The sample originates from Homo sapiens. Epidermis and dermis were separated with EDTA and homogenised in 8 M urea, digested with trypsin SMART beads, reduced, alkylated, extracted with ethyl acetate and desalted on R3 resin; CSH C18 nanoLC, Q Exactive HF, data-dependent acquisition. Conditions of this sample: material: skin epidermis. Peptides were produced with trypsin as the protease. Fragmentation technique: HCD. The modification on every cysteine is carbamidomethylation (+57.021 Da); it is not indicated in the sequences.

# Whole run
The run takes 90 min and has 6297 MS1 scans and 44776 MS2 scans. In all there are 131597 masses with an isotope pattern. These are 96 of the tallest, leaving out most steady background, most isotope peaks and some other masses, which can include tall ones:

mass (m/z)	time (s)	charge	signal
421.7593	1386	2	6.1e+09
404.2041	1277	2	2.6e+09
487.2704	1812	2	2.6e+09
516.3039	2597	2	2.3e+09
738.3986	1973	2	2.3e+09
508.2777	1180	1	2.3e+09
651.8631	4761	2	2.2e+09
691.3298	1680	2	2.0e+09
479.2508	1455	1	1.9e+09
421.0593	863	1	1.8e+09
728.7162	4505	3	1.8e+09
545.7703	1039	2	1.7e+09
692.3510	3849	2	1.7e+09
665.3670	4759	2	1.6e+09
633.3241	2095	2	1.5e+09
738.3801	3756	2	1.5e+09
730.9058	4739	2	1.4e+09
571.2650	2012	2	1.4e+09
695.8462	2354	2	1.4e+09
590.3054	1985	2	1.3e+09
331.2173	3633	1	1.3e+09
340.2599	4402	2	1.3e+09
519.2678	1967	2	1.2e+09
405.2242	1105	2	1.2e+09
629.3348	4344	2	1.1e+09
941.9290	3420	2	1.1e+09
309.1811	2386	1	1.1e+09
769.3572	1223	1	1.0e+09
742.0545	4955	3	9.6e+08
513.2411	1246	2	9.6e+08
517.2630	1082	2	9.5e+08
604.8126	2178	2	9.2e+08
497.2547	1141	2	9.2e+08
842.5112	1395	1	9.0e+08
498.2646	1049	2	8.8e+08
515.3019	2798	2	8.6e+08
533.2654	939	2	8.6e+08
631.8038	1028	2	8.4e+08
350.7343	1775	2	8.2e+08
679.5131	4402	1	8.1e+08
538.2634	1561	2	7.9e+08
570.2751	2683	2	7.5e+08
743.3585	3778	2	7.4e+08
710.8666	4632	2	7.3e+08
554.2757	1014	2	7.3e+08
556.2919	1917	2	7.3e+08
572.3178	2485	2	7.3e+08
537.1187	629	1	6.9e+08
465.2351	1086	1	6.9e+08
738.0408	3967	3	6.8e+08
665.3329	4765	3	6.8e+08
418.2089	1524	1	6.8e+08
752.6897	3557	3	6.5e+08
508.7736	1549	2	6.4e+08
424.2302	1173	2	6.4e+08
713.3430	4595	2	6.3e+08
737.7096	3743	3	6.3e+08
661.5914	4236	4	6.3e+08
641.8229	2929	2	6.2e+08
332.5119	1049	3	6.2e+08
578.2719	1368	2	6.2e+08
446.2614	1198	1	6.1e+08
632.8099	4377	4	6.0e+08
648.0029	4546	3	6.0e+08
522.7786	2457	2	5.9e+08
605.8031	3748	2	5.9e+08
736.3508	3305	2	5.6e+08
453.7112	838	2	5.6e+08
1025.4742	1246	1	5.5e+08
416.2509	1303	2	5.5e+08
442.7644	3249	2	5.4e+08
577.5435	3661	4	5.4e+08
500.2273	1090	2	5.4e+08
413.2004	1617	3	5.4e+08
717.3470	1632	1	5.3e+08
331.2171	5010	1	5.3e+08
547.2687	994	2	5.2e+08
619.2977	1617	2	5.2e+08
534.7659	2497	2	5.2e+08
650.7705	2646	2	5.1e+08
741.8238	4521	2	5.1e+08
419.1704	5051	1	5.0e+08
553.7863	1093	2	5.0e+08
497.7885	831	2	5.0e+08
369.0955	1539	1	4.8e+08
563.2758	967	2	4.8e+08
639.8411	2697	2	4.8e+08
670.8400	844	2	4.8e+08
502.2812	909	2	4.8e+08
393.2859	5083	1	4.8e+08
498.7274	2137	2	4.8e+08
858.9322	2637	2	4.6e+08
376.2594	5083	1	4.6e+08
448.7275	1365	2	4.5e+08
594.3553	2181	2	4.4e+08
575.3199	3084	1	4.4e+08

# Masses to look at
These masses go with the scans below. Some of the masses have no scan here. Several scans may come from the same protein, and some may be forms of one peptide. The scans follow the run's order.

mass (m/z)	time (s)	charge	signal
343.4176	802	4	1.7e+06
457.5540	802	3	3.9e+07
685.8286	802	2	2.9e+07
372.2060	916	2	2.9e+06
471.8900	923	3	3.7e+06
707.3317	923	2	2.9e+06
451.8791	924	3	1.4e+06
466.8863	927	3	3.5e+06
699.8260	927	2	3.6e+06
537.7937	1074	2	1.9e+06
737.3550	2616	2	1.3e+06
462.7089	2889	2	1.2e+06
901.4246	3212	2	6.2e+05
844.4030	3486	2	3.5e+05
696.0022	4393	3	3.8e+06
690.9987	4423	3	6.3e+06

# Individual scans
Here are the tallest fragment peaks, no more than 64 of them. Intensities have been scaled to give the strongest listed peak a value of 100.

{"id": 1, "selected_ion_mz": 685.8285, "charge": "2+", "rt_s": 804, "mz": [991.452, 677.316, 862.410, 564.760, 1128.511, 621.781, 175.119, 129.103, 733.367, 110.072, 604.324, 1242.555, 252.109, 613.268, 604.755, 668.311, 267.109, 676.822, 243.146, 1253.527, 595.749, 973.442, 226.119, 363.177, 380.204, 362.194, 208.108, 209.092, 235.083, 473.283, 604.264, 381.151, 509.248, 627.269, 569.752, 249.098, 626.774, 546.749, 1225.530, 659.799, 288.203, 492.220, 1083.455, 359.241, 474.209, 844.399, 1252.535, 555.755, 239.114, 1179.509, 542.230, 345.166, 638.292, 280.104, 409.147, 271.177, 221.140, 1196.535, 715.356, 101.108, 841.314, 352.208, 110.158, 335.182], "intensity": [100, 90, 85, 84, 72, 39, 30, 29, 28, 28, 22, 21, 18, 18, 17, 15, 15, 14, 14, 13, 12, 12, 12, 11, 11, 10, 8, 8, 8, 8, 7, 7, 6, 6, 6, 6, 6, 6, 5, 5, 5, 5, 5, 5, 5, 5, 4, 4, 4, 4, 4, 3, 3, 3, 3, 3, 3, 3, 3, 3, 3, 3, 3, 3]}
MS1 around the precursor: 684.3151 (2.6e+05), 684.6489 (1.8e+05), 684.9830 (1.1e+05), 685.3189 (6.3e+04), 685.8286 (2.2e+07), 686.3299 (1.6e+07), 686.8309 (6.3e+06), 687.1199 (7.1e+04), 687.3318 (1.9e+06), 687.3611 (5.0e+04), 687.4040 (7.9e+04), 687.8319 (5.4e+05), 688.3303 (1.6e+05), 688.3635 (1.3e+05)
Peaks accounted for:
ion	m/z
a1	101.108
imm(H)	110.072
y1	175.119
b2-17	226.119
internal HE-28	239.114
b2	243.146
internal HE-18	249.098
internal NH	252.109
internal HE	267.109
y2-17	271.177
y2	288.203
a3	352.208
y3	359.241
b3-18	362.194
b3-17	363.177
b3	380.204
internal NHE	381.151
y4	473.283
b4-17	492.220
b4	509.248
b9(2+)	542.230
y9-18(2+)	555.755
y9(2+)	564.760
y5	604.324
y10-17(2+)	613.268
y10(2+)	621.781
b5	638.292
prec-18(2+)	676.822
prec-17(2+)	677.316
y6-18	715.356
y6	733.367
y7-18	844.399
y7	862.410
y8-18	973.442
y8	991.452
b9	1083.455
y9	1128.511
b10-17	1179.509
b10	1196.535
y10-17	1225.530
y10	1242.555
Match: KNHEEEMNALR [near certain, 99%]
Protein: Keratin, type I cytoskeletal 14 (KRT14, P02533) (or a close relative)

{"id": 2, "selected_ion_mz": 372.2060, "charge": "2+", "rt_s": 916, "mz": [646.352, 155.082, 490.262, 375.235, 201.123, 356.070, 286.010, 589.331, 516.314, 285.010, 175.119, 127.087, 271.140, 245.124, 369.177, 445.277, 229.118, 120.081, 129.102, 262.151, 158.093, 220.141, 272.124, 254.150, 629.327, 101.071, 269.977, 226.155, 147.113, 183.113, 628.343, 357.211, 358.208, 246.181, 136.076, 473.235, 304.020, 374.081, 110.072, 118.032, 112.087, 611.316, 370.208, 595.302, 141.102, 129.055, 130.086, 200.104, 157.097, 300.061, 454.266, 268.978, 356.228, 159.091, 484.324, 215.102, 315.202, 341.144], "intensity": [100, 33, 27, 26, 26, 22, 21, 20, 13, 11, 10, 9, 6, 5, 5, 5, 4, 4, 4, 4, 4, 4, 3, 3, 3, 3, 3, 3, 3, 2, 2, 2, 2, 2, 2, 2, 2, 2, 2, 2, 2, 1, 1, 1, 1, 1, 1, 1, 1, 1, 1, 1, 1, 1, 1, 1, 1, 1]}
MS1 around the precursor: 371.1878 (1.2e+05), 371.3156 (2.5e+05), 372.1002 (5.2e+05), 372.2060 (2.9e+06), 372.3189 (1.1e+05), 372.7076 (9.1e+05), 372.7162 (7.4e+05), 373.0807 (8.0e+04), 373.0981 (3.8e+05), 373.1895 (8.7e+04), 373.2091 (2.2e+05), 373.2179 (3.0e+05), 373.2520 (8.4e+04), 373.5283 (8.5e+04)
Peaks accounted for:
ion	m/z
imm(R-17)	112.087
a2	127.087
internal GV-28	129.102
b2	155.082
internal GV	157.097
y1-17	158.093
y1	175.119
internal LS-18	183.113
internal LS	201.123
internal VD	215.102
a3	226.155
internal DL	229.118
y2-17	245.124
b3	254.150
y2	262.151
internal GVD	272.124
y3-17	358.208
b4	369.177
y3	375.235
y4-17	473.235
y4	490.262
y5	589.331
y6-18	628.343
y6-17	629.327
y6	646.352
Match: PGVDLSR [near certain, 99%]
Protein: Keratin, type I cytoskeletal 14 (KRT14, P02533) (or a close relative)

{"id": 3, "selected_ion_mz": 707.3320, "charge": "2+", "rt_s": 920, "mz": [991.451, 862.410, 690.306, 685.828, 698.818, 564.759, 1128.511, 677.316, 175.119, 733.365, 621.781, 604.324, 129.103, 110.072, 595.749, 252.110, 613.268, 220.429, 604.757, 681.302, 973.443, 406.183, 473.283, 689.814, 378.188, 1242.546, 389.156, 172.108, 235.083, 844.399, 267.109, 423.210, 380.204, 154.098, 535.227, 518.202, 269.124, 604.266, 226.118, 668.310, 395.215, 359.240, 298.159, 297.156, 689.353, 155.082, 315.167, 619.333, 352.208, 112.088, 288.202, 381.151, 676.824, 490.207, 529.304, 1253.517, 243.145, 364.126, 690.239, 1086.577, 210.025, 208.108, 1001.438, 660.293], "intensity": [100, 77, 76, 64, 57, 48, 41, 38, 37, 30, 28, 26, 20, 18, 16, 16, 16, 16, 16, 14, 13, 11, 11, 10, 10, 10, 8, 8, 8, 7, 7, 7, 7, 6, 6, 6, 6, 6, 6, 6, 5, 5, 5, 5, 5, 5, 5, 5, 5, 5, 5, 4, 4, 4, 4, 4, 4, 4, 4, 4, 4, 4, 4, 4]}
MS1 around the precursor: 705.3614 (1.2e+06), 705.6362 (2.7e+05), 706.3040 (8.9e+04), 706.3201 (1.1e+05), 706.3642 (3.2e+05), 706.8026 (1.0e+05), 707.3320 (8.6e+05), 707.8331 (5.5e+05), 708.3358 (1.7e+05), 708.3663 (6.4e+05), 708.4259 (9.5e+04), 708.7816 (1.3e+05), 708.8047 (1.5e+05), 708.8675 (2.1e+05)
Relative to scan 1, this peptide measures about 43.01 Da heavier. Recurring here: scan 1's y5, y6, y7, y8, y9, y9(2+), y10 and y10(2+). Shifted by that mass: scan 1's b3 to 423.210, b5 to 681.302.
Peaks accounted for:
ion	m/z
imm(H)	110.072
imm(R-17)	112.088
b1	172.108
y1	175.119
internal NH	252.110
internal HE	267.109
b2-17	269.124
y2	288.202
y3	359.240
internal NHE	381.151
a3	395.215
b3-17	406.183
b3	423.210
y4	473.283
b4-17	535.227
y9(2+)	564.759
y5	604.324
y10-17(2+)	613.268
y10(2+)	621.781
b5	681.302
prec-17(2+)	698.818
y6	733.365
y7-18	844.399
y7	862.410
y8-18	973.443
y8	991.451
y9	1128.511
y10	1242.546
Match: [+43.0058]-KNHEEEMNALR [very likely, 85%]; else K[+43.0058]NHEEEMNALR [long shot, 5%]
Protein: Keratin, type I cytoskeletal 14 (KRT14, P02533) (or a close relative)

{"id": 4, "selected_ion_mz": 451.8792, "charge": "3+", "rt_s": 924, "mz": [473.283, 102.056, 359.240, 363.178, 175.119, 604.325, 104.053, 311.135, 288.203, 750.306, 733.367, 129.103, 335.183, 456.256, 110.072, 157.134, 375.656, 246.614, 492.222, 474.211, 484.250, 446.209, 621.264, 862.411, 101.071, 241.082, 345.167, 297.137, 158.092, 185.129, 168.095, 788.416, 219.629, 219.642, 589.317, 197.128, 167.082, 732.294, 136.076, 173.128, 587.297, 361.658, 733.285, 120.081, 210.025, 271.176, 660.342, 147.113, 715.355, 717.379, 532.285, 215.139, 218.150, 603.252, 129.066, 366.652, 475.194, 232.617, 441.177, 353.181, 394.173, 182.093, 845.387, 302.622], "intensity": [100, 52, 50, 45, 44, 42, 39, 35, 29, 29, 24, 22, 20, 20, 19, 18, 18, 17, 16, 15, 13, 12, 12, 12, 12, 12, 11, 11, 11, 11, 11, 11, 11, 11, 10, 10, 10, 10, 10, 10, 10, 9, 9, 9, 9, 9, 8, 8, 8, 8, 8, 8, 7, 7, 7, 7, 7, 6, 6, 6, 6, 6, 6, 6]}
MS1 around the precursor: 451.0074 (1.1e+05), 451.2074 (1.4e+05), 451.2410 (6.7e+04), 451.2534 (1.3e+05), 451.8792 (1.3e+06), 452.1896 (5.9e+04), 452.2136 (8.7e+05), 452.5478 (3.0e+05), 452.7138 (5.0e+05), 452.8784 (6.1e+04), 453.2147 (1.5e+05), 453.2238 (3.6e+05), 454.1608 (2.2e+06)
Compared with scan 1, the neutral mass is about 17.03 Da lighter. The peaks in common include scan 1's y1, y2, y3, y4, y5, y6 and y7. Moved by the same mass: that scan's b3 to 363.178, b4 to 492.222, b5 to 621.264.
Peaks accounted for:
ion	m/z
imm(E)	102.056
imm(M)	104.053
imm(H)	110.072
internal AL-28	157.134
y1-17	158.092
y1	175.119
b3(2+)	182.093
internal AL	185.129
b4(2+)	246.614
y2-17	271.176
y2	288.203
b5-17(2+)	302.622
b5(2+)	311.135
a3	335.183
b3-18	345.167
y3	359.240
b3	363.178
b6-18(2+)	366.652
b6(2+)	375.656
b7(2+)	441.177
y4-17	456.256
y4	473.283
b4-18	474.211
b4-17	475.194
b4	492.222
y5-17	587.297
b5-18	603.252
y5	604.325
b5	621.264
y6-18	715.355
b6-18	732.294
b6-17	733.285
y6	733.367
b6	750.306
y7-17	845.387
y7	862.411
Match: KN[-17.0265]HEEEMNALR [toss-up, 60%]
Protein: Keratin, type I cytoskeletal 14 (KRT14, P02533) (or a close relative), if the peptide is right

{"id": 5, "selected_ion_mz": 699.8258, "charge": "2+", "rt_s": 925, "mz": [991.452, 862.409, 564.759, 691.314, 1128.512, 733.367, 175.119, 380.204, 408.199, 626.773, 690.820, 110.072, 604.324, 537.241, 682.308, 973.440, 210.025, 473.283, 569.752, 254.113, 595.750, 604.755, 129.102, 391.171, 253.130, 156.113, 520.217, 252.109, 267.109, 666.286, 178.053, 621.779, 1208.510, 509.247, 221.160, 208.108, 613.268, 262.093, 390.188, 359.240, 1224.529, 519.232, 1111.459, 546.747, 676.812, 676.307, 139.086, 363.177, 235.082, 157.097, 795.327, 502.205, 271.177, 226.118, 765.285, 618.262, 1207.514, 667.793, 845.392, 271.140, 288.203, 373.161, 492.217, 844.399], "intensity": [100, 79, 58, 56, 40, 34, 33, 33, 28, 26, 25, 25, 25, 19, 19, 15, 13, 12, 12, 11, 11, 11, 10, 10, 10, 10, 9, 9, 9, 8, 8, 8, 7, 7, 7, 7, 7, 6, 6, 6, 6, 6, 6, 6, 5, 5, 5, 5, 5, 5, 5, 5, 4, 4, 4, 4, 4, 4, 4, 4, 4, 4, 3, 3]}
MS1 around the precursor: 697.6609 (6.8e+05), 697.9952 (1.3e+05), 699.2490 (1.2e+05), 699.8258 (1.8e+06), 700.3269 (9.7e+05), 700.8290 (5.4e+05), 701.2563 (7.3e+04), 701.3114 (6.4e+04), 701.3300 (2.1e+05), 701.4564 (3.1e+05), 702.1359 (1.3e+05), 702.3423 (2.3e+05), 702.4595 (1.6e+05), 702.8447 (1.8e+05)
Relative to scan 1, the neutral mass is about 27.99 Da heavier. The peaks in common include scan 1's y4, y5, y6, y7, y8, y9, y9(2+) and y10(2+). Shifted by that mass: scan 1's b2 to 271.140, b3 to 408.199, b4 to 537.241, b5 to 666.286, b10 to 1224.529.
Peaks accounted for:
ion	m/z
imm(H)	110.072
a1	129.102
b1	157.097
y1	175.119
internal NH	252.109
b2-18	253.130
b2-17	254.113
internal HE	267.109
b2	271.140
y2-17	271.177
y2	288.203
y3	359.240
a3	380.204
b3-18	390.188
b3-17	391.171
b3	408.199
y4	473.283
a4	509.247
b4-18	519.232
b4-17	520.217
b4	537.241
y9(2+)	564.759
y5	604.324
y10-17(2+)	613.268
y10(2+)	621.779
b5	666.286
prec-18(2+)	690.820
prec-17(2+)	691.314
y6	733.367
b6	795.327
y7-18	844.399
y7	862.409
y8-18	973.440
y8	991.452
y9	1128.512
b10-17	1207.514
b10	1224.529
Match: [+27.9949]-KNHEEEMNALR [very likely, 90%]
Protein: Keratin, type I cytoskeletal 14 (KRT14, P02533) (or a close relative)

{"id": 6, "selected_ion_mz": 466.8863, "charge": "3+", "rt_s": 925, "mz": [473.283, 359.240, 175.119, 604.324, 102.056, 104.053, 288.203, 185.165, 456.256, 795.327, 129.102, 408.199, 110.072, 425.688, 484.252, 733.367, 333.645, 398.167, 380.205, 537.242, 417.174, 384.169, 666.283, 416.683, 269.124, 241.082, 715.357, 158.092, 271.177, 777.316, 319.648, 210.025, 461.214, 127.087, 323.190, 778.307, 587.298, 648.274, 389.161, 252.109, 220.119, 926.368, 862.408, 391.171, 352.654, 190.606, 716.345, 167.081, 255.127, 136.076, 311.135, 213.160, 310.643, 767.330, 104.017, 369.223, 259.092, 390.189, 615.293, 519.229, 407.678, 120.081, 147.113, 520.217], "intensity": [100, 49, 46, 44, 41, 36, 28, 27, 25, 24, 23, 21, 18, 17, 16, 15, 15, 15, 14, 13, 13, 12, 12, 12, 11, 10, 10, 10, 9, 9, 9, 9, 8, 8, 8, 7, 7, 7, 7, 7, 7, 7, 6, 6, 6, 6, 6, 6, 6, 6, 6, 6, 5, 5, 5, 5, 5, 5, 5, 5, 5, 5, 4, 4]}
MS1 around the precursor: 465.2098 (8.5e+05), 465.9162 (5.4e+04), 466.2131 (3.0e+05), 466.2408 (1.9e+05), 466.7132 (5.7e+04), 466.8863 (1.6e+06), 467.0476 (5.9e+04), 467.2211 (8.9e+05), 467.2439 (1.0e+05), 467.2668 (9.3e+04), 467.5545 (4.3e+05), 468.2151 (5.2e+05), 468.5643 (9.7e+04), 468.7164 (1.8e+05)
Same neutral mass as scan 5, in a different charge state and at about the same time. Shared peaks include scan 5's b6, y1, y2, y3, y4, y5, y6 and y7.
Peaks accounted for:
ion	m/z
imm(E)	102.056
imm(M)	104.053
imm(H)	110.072
a1	129.102
b2(2+)	136.076
y1-17	158.092
y1	175.119
internal EE-18	241.082
internal NH	252.109
internal EE	259.092
b4(2+)	269.124
y2-17	271.177
y2	288.203
b5(2+)	333.645
y3	359.240
a3	380.205
b6-18(2+)	389.161
b3-18	390.189
b3-17	391.171
b6(2+)	398.167
b3	408.199
y4-17	456.256
prec-17(3+)	461.214
y4	473.283
b4-18	519.229
b4-17	520.217
b4	537.242
y5-17	587.298
y5	604.324
b5-18	648.274
b5	666.283
y6-18	715.357
y6-17	716.345
y6	733.367
a6	767.330
b6-18	777.316
b6-17	778.307
b6	795.327
y7	862.408
b7	926.368
Match: [+27.9949]-KNHEEEMNALR [very likely, 85%]
Protein: Keratin, type I cytoskeletal 14 (KRT14, P02533) (or a close relative)

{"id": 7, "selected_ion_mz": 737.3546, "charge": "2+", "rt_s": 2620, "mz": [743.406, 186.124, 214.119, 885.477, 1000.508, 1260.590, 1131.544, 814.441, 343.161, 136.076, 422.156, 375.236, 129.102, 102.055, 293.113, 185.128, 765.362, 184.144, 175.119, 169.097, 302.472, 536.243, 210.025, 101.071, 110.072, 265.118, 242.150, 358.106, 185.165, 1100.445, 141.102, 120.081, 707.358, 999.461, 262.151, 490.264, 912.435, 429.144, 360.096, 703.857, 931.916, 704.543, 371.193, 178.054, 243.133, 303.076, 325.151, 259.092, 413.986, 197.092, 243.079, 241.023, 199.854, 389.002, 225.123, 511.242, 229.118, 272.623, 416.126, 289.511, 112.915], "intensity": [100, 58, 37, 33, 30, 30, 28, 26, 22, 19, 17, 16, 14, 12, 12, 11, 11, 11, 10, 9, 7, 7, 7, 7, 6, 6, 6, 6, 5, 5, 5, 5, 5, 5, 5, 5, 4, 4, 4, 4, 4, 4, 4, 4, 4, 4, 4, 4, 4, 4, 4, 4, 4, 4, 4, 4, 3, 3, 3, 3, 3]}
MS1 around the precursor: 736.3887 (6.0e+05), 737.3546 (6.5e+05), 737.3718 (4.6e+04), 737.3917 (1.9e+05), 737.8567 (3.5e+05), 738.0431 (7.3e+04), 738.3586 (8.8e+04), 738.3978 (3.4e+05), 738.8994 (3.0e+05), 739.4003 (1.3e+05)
Compared with scan 2, this peptide measures about 730.30 Da heavier. Recurring here: scan 2's y1, y2, y3 and y4.
Peaks accounted for:
ion	m/z
imm(E)	102.055
internal AP-28	141.102
internal AP	169.097
y1	175.119
a2	186.124
b2-17	197.092
b2	214.119
internal VE	229.118
y2	262.151
b3-18	325.151
b3	343.161
y3	375.236
y4	490.264
y7	743.406
y8	814.441
y9	885.477
y10	1000.508
y11	1131.544
y12	1260.590
Match: NVEMDAAPGVDLSR [near certain, 99%]
Protein: Keratin, type I cytoskeletal 14 (KRT14, P02533) (or a close relative)

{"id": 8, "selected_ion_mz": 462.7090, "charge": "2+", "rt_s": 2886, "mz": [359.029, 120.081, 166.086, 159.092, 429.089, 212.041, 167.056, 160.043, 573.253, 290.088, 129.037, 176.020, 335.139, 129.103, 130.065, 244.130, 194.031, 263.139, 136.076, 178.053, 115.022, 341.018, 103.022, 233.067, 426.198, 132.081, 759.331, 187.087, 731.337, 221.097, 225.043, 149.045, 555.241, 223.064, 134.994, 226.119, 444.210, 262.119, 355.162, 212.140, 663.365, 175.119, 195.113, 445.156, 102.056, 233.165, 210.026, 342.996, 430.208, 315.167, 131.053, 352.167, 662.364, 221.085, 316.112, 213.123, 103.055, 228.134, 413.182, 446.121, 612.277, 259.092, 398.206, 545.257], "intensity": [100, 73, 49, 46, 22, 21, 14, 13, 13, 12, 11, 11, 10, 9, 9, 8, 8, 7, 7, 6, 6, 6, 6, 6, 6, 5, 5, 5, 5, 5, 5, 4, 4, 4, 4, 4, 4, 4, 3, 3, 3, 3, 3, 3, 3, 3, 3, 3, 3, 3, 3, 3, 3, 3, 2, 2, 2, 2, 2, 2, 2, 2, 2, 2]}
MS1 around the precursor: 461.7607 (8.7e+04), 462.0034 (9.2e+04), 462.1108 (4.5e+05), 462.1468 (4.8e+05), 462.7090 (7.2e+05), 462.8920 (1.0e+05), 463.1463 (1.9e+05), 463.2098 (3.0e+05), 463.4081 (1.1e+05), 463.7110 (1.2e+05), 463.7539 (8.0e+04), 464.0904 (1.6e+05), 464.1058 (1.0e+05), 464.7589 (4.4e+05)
Peaks accounted for:
ion	m/z
imm(E)	102.056
imm(F)	120.081
imm(W)	159.092
y1	166.086
b2-18	226.119
b2	244.130
b3	315.167
internal DAE	316.112
y2	352.167
b4-18	426.198
b4	444.210
internal DAEE	445.156
a5	545.257
b5-18	555.241
b5	573.253
a6	731.337
b6	759.331
Match: KDAEEWF [very likely, 95%]
Protein: Keratin, type I cytoskeletal 14 (KRT14, P02533) (or a close relative)

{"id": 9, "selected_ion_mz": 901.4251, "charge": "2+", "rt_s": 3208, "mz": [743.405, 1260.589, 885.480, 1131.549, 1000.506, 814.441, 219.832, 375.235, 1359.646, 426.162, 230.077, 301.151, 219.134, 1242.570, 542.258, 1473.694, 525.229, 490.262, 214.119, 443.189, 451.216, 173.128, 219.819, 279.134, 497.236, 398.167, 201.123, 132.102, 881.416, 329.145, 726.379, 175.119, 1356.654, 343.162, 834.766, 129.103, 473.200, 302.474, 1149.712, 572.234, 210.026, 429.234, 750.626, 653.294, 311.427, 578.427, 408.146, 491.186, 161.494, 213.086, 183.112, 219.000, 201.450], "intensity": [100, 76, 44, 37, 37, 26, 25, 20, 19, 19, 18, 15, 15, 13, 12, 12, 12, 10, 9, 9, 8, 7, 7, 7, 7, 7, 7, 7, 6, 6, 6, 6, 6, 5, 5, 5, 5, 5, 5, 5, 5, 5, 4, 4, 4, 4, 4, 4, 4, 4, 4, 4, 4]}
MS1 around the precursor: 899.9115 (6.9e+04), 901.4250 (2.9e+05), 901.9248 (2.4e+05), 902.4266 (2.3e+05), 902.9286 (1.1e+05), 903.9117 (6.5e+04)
Compared with scan 7, the neutral mass is about 328.14 Da heavier. Shared peaks include scan 7's y3, y4, y7, y8, y9, y10, y11 and y12. Shifted by that mass: that scan's b2 to 542.258 (b6 here).
Peaks accounted for:
ion	m/z
internal LS-28	173.128
y1	175.119
internal LS-18	183.112
internal LS	201.123
internal VN	214.119
b3	230.077
a4	301.151
b4	329.145
internal NVE	343.162
y3	375.235
b5-17	426.162
b5	443.189
y4	490.262
b6-17	525.229
b6	542.258
b7-18	653.294
y7-17	726.379
y7	743.405
y8	814.441
y9	885.480
y10	1000.506
y11	1131.549
y12-18	1242.570
y12	1260.589
y13	1359.646
y14	1473.694
Match: GGDVNVEMDAAPGVDLSR [near certain, 99%]
Protein: Keratin, type I cytoskeletal 14 (KRT14, P02533) (or a close relative)

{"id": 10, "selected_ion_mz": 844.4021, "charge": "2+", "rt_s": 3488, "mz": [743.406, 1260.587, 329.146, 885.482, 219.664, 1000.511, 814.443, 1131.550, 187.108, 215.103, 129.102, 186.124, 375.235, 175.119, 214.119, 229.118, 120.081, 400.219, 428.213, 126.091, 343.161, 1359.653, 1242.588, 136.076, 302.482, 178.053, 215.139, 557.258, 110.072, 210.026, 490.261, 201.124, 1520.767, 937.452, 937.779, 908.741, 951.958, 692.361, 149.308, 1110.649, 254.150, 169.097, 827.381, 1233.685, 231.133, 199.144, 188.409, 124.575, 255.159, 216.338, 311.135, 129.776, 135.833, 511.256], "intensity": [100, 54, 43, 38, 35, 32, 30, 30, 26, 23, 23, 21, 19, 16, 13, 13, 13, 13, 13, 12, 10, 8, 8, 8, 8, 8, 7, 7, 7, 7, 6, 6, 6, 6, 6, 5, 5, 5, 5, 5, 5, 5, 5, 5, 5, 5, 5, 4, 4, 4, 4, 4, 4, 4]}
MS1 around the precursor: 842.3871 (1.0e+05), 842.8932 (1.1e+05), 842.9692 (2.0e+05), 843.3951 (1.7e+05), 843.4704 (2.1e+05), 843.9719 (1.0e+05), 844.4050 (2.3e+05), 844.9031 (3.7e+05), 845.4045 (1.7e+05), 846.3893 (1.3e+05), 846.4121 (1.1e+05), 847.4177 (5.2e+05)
Compared with scan 9, the neutral mass is about 114.05 Da lighter. Shared peaks include scan 9's y4, y7, y8, y9, y10, y11, y12 and y13. Shifted by that mass: that scan's b4 to 215.103 (b2 here), b5 to 329.146 (b3 here), b6 to 428.213 (b4 here).
Peaks accounted for:
ion	m/z
internal AP	169.097
y1	175.119
internal VN-28	186.124
a2	187.108
internal LS	201.124
internal VN	214.119
b2	215.103
internal VE	229.118
internal PGV	254.150
b3-18	311.135
b3	329.146
internal NVE	343.161
y3	375.235
a4	400.219
b4	428.213
y4	490.261
b5	557.258
y7	743.406
y8	814.443
y9	885.482
y10	1000.511
y11	1131.550
y12-18	1242.588
y12	1260.587
y13	1359.653
Match: DVNVEMDAAPGVDLSR [near certain, 99%]
Protein: Keratin, type I cytoskeletal 14 (KRT14, P02533) (or a close relative)

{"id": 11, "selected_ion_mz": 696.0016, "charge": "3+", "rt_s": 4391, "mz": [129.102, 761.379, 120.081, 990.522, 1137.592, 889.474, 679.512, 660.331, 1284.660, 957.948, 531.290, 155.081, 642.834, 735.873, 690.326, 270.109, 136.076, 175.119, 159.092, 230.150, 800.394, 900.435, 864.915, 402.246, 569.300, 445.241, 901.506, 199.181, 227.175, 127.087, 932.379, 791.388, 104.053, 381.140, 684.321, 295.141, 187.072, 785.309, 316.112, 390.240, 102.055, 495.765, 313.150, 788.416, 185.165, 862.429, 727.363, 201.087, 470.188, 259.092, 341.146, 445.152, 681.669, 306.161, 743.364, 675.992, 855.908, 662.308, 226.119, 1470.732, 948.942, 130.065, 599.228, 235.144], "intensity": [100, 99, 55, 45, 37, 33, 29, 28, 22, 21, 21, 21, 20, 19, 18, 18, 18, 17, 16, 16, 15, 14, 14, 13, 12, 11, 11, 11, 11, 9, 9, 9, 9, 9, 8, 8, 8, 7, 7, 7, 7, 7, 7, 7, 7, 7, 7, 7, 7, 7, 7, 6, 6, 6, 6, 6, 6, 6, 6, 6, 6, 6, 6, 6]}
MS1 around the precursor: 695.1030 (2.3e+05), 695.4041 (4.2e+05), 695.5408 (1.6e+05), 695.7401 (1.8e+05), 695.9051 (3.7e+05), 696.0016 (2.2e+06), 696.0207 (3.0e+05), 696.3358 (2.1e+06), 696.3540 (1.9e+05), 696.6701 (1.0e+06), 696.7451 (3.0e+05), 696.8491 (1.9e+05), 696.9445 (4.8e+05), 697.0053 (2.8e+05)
Peaks accounted for:
ion	m/z
imm(E)	102.055
imm(F)	120.081
imm(W)	159.092
y1	175.119
internal DA	187.072
internal AE	201.087
internal TK	230.150
internal EE	259.092
b2-17	270.109
internal DAE	316.112
b3-17	341.146
y3	402.246
y7(2+)	445.241
b4-17	470.188
y8(2+)	495.765
y4	531.290
y9(2+)	569.300
b5-17	599.228
y10(2+)	642.834
y5	660.331
prec-17(3+)	690.326
y11-17(2+)	727.363
y11(2+)	735.873
y6-18	743.364
y6	761.379
b6-17	785.309
y12-18(2+)	791.388
y12(2+)	800.394
y13-18(2+)	855.908
y13(2+)	864.915
y7	889.474
y14(2+)	900.435
b7-17	932.379
y15-18(2+)	948.942
y15(2+)	957.948
y8	990.522
y9	1137.592
y10	1284.660
y11	1470.732
Match: [+43.0058]-KDAEEWFFTKTEELNR [very likely, 90%]
Protein: Keratin, type I cytoskeletal 14 (KRT14, P02533) (or a close relative)

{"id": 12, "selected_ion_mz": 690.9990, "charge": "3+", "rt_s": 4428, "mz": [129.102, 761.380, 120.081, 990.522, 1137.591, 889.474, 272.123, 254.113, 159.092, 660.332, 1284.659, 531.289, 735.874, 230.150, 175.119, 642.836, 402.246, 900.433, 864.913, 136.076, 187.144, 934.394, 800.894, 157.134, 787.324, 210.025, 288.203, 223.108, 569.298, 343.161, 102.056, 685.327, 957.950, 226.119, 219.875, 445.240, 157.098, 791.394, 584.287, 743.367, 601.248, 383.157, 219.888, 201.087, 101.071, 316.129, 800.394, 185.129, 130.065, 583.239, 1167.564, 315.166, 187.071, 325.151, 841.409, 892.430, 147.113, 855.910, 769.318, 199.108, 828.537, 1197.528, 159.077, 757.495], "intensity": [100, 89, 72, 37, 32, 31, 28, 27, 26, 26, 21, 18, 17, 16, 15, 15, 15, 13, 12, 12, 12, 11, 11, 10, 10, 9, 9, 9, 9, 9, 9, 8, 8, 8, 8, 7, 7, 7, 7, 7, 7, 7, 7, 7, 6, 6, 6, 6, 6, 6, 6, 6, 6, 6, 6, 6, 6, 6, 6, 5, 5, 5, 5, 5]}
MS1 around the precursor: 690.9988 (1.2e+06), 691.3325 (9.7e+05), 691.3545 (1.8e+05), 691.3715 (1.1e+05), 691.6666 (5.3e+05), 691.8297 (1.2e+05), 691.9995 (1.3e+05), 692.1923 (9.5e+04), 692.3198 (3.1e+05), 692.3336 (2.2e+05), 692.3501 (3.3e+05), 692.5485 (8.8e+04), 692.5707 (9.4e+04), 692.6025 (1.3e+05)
Against scan 11, the neutral mass is about 15.01 Da lighter. Recurring here: scan 11's y9(2+), y10, y10(2+), y11(2+), y12(2+), y13(2+), y14(2+) and y15(2+).
Peaks accounted for:
ion	m/z
imm(E)	102.056
imm(F)	120.081
a1	129.102
b1	157.098
internal DA-28	159.077
imm(W)	159.092
y1	175.119
internal DA	187.071
internal AE	201.087
internal TK	230.150
b2-18	254.113
b2	272.123
a3	315.166
internal EW	316.129
b3-18	325.151
b3	343.161
y3	402.246
y7(2+)	445.240
y4	531.289
y9(2+)	569.298
b5-18	583.239
b5	601.248
y10(2+)	642.836
y5	660.332
prec-17(3+)	685.327
y11(2+)	735.874
y6-18	743.367
y6	761.380
b6-18	769.318
b6	787.324
y12-18(2+)	791.394
y12(2+)	800.394
y12(2+)+i	800.894
y13-18(2+)	855.910
y13(2+)	864.913
y7	889.474
y14(2+)	900.433
b7	934.394
y15(2+)	957.950
y8	990.522
y9	1137.591
y10	1284.659
Match: [+27.9949]-KDAEEWFFTKTEELNR [very likely, 90%]
Protein: Keratin, type I cytoskeletal 14 (KRT14, P02533) (or a close relative)

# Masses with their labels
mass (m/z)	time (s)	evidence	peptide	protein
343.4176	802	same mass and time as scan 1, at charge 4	KNHEEEMNALR	KRT14 (or a close relative)
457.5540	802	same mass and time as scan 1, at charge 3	KNHEEEMNALR	KRT14 (or a close relative)
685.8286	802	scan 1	KNHEEEMNALR	KRT14 (or a close relative)
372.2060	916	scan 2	PGVDLSR	KRT14 (or a close relative)
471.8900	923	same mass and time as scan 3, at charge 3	[+43.0058]-KNHEEEMNALR (site uncertain)	KRT14 (or a close relative)
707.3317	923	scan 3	[+43.0058]-KNHEEEMNALR (site uncertain)	KRT14 (or a close relative)
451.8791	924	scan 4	KN[-17.0265]HEEEMNALR (uncertain)	KRT14 (or a close relative), if the peptide is right
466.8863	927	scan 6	[+27.9949]-KNHEEEMNALR	KRT14 (or a close relative)
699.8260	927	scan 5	[+27.9949]-KNHEEEMNALR	KRT14 (or a close relative)
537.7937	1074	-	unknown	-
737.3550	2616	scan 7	NVEMDAAPGVDLSR	KRT14 (or a close relative)
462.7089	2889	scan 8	KDAEEWF	KRT14 (or a close relative)
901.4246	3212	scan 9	GGDVNVEMDAAPGVDLSR	KRT14 (or a close relative)
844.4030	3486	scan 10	DVNVEMDAAPGVDLSR	KRT14 (or a close relative)
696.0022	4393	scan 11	[+43.0058]-KDAEEWFFTKTEELNR	KRT14 (or a close relative)
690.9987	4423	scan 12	[+27.9949]-KDAEEWFFTKTEELNR	KRT14 (or a close relative)

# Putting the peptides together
- Scans 1, 2, 3, 5, 6, 7, 8, 9, 10, 11 and 12: 7 peptides of Keratin, type I cytoskeletal 14 (KRT14, P02533). These scans cover residues 251-261, 265-282 and 300-315 of its 472 residues. 5 of the peptides could also come from a close relative. Scan 4 may belong here too.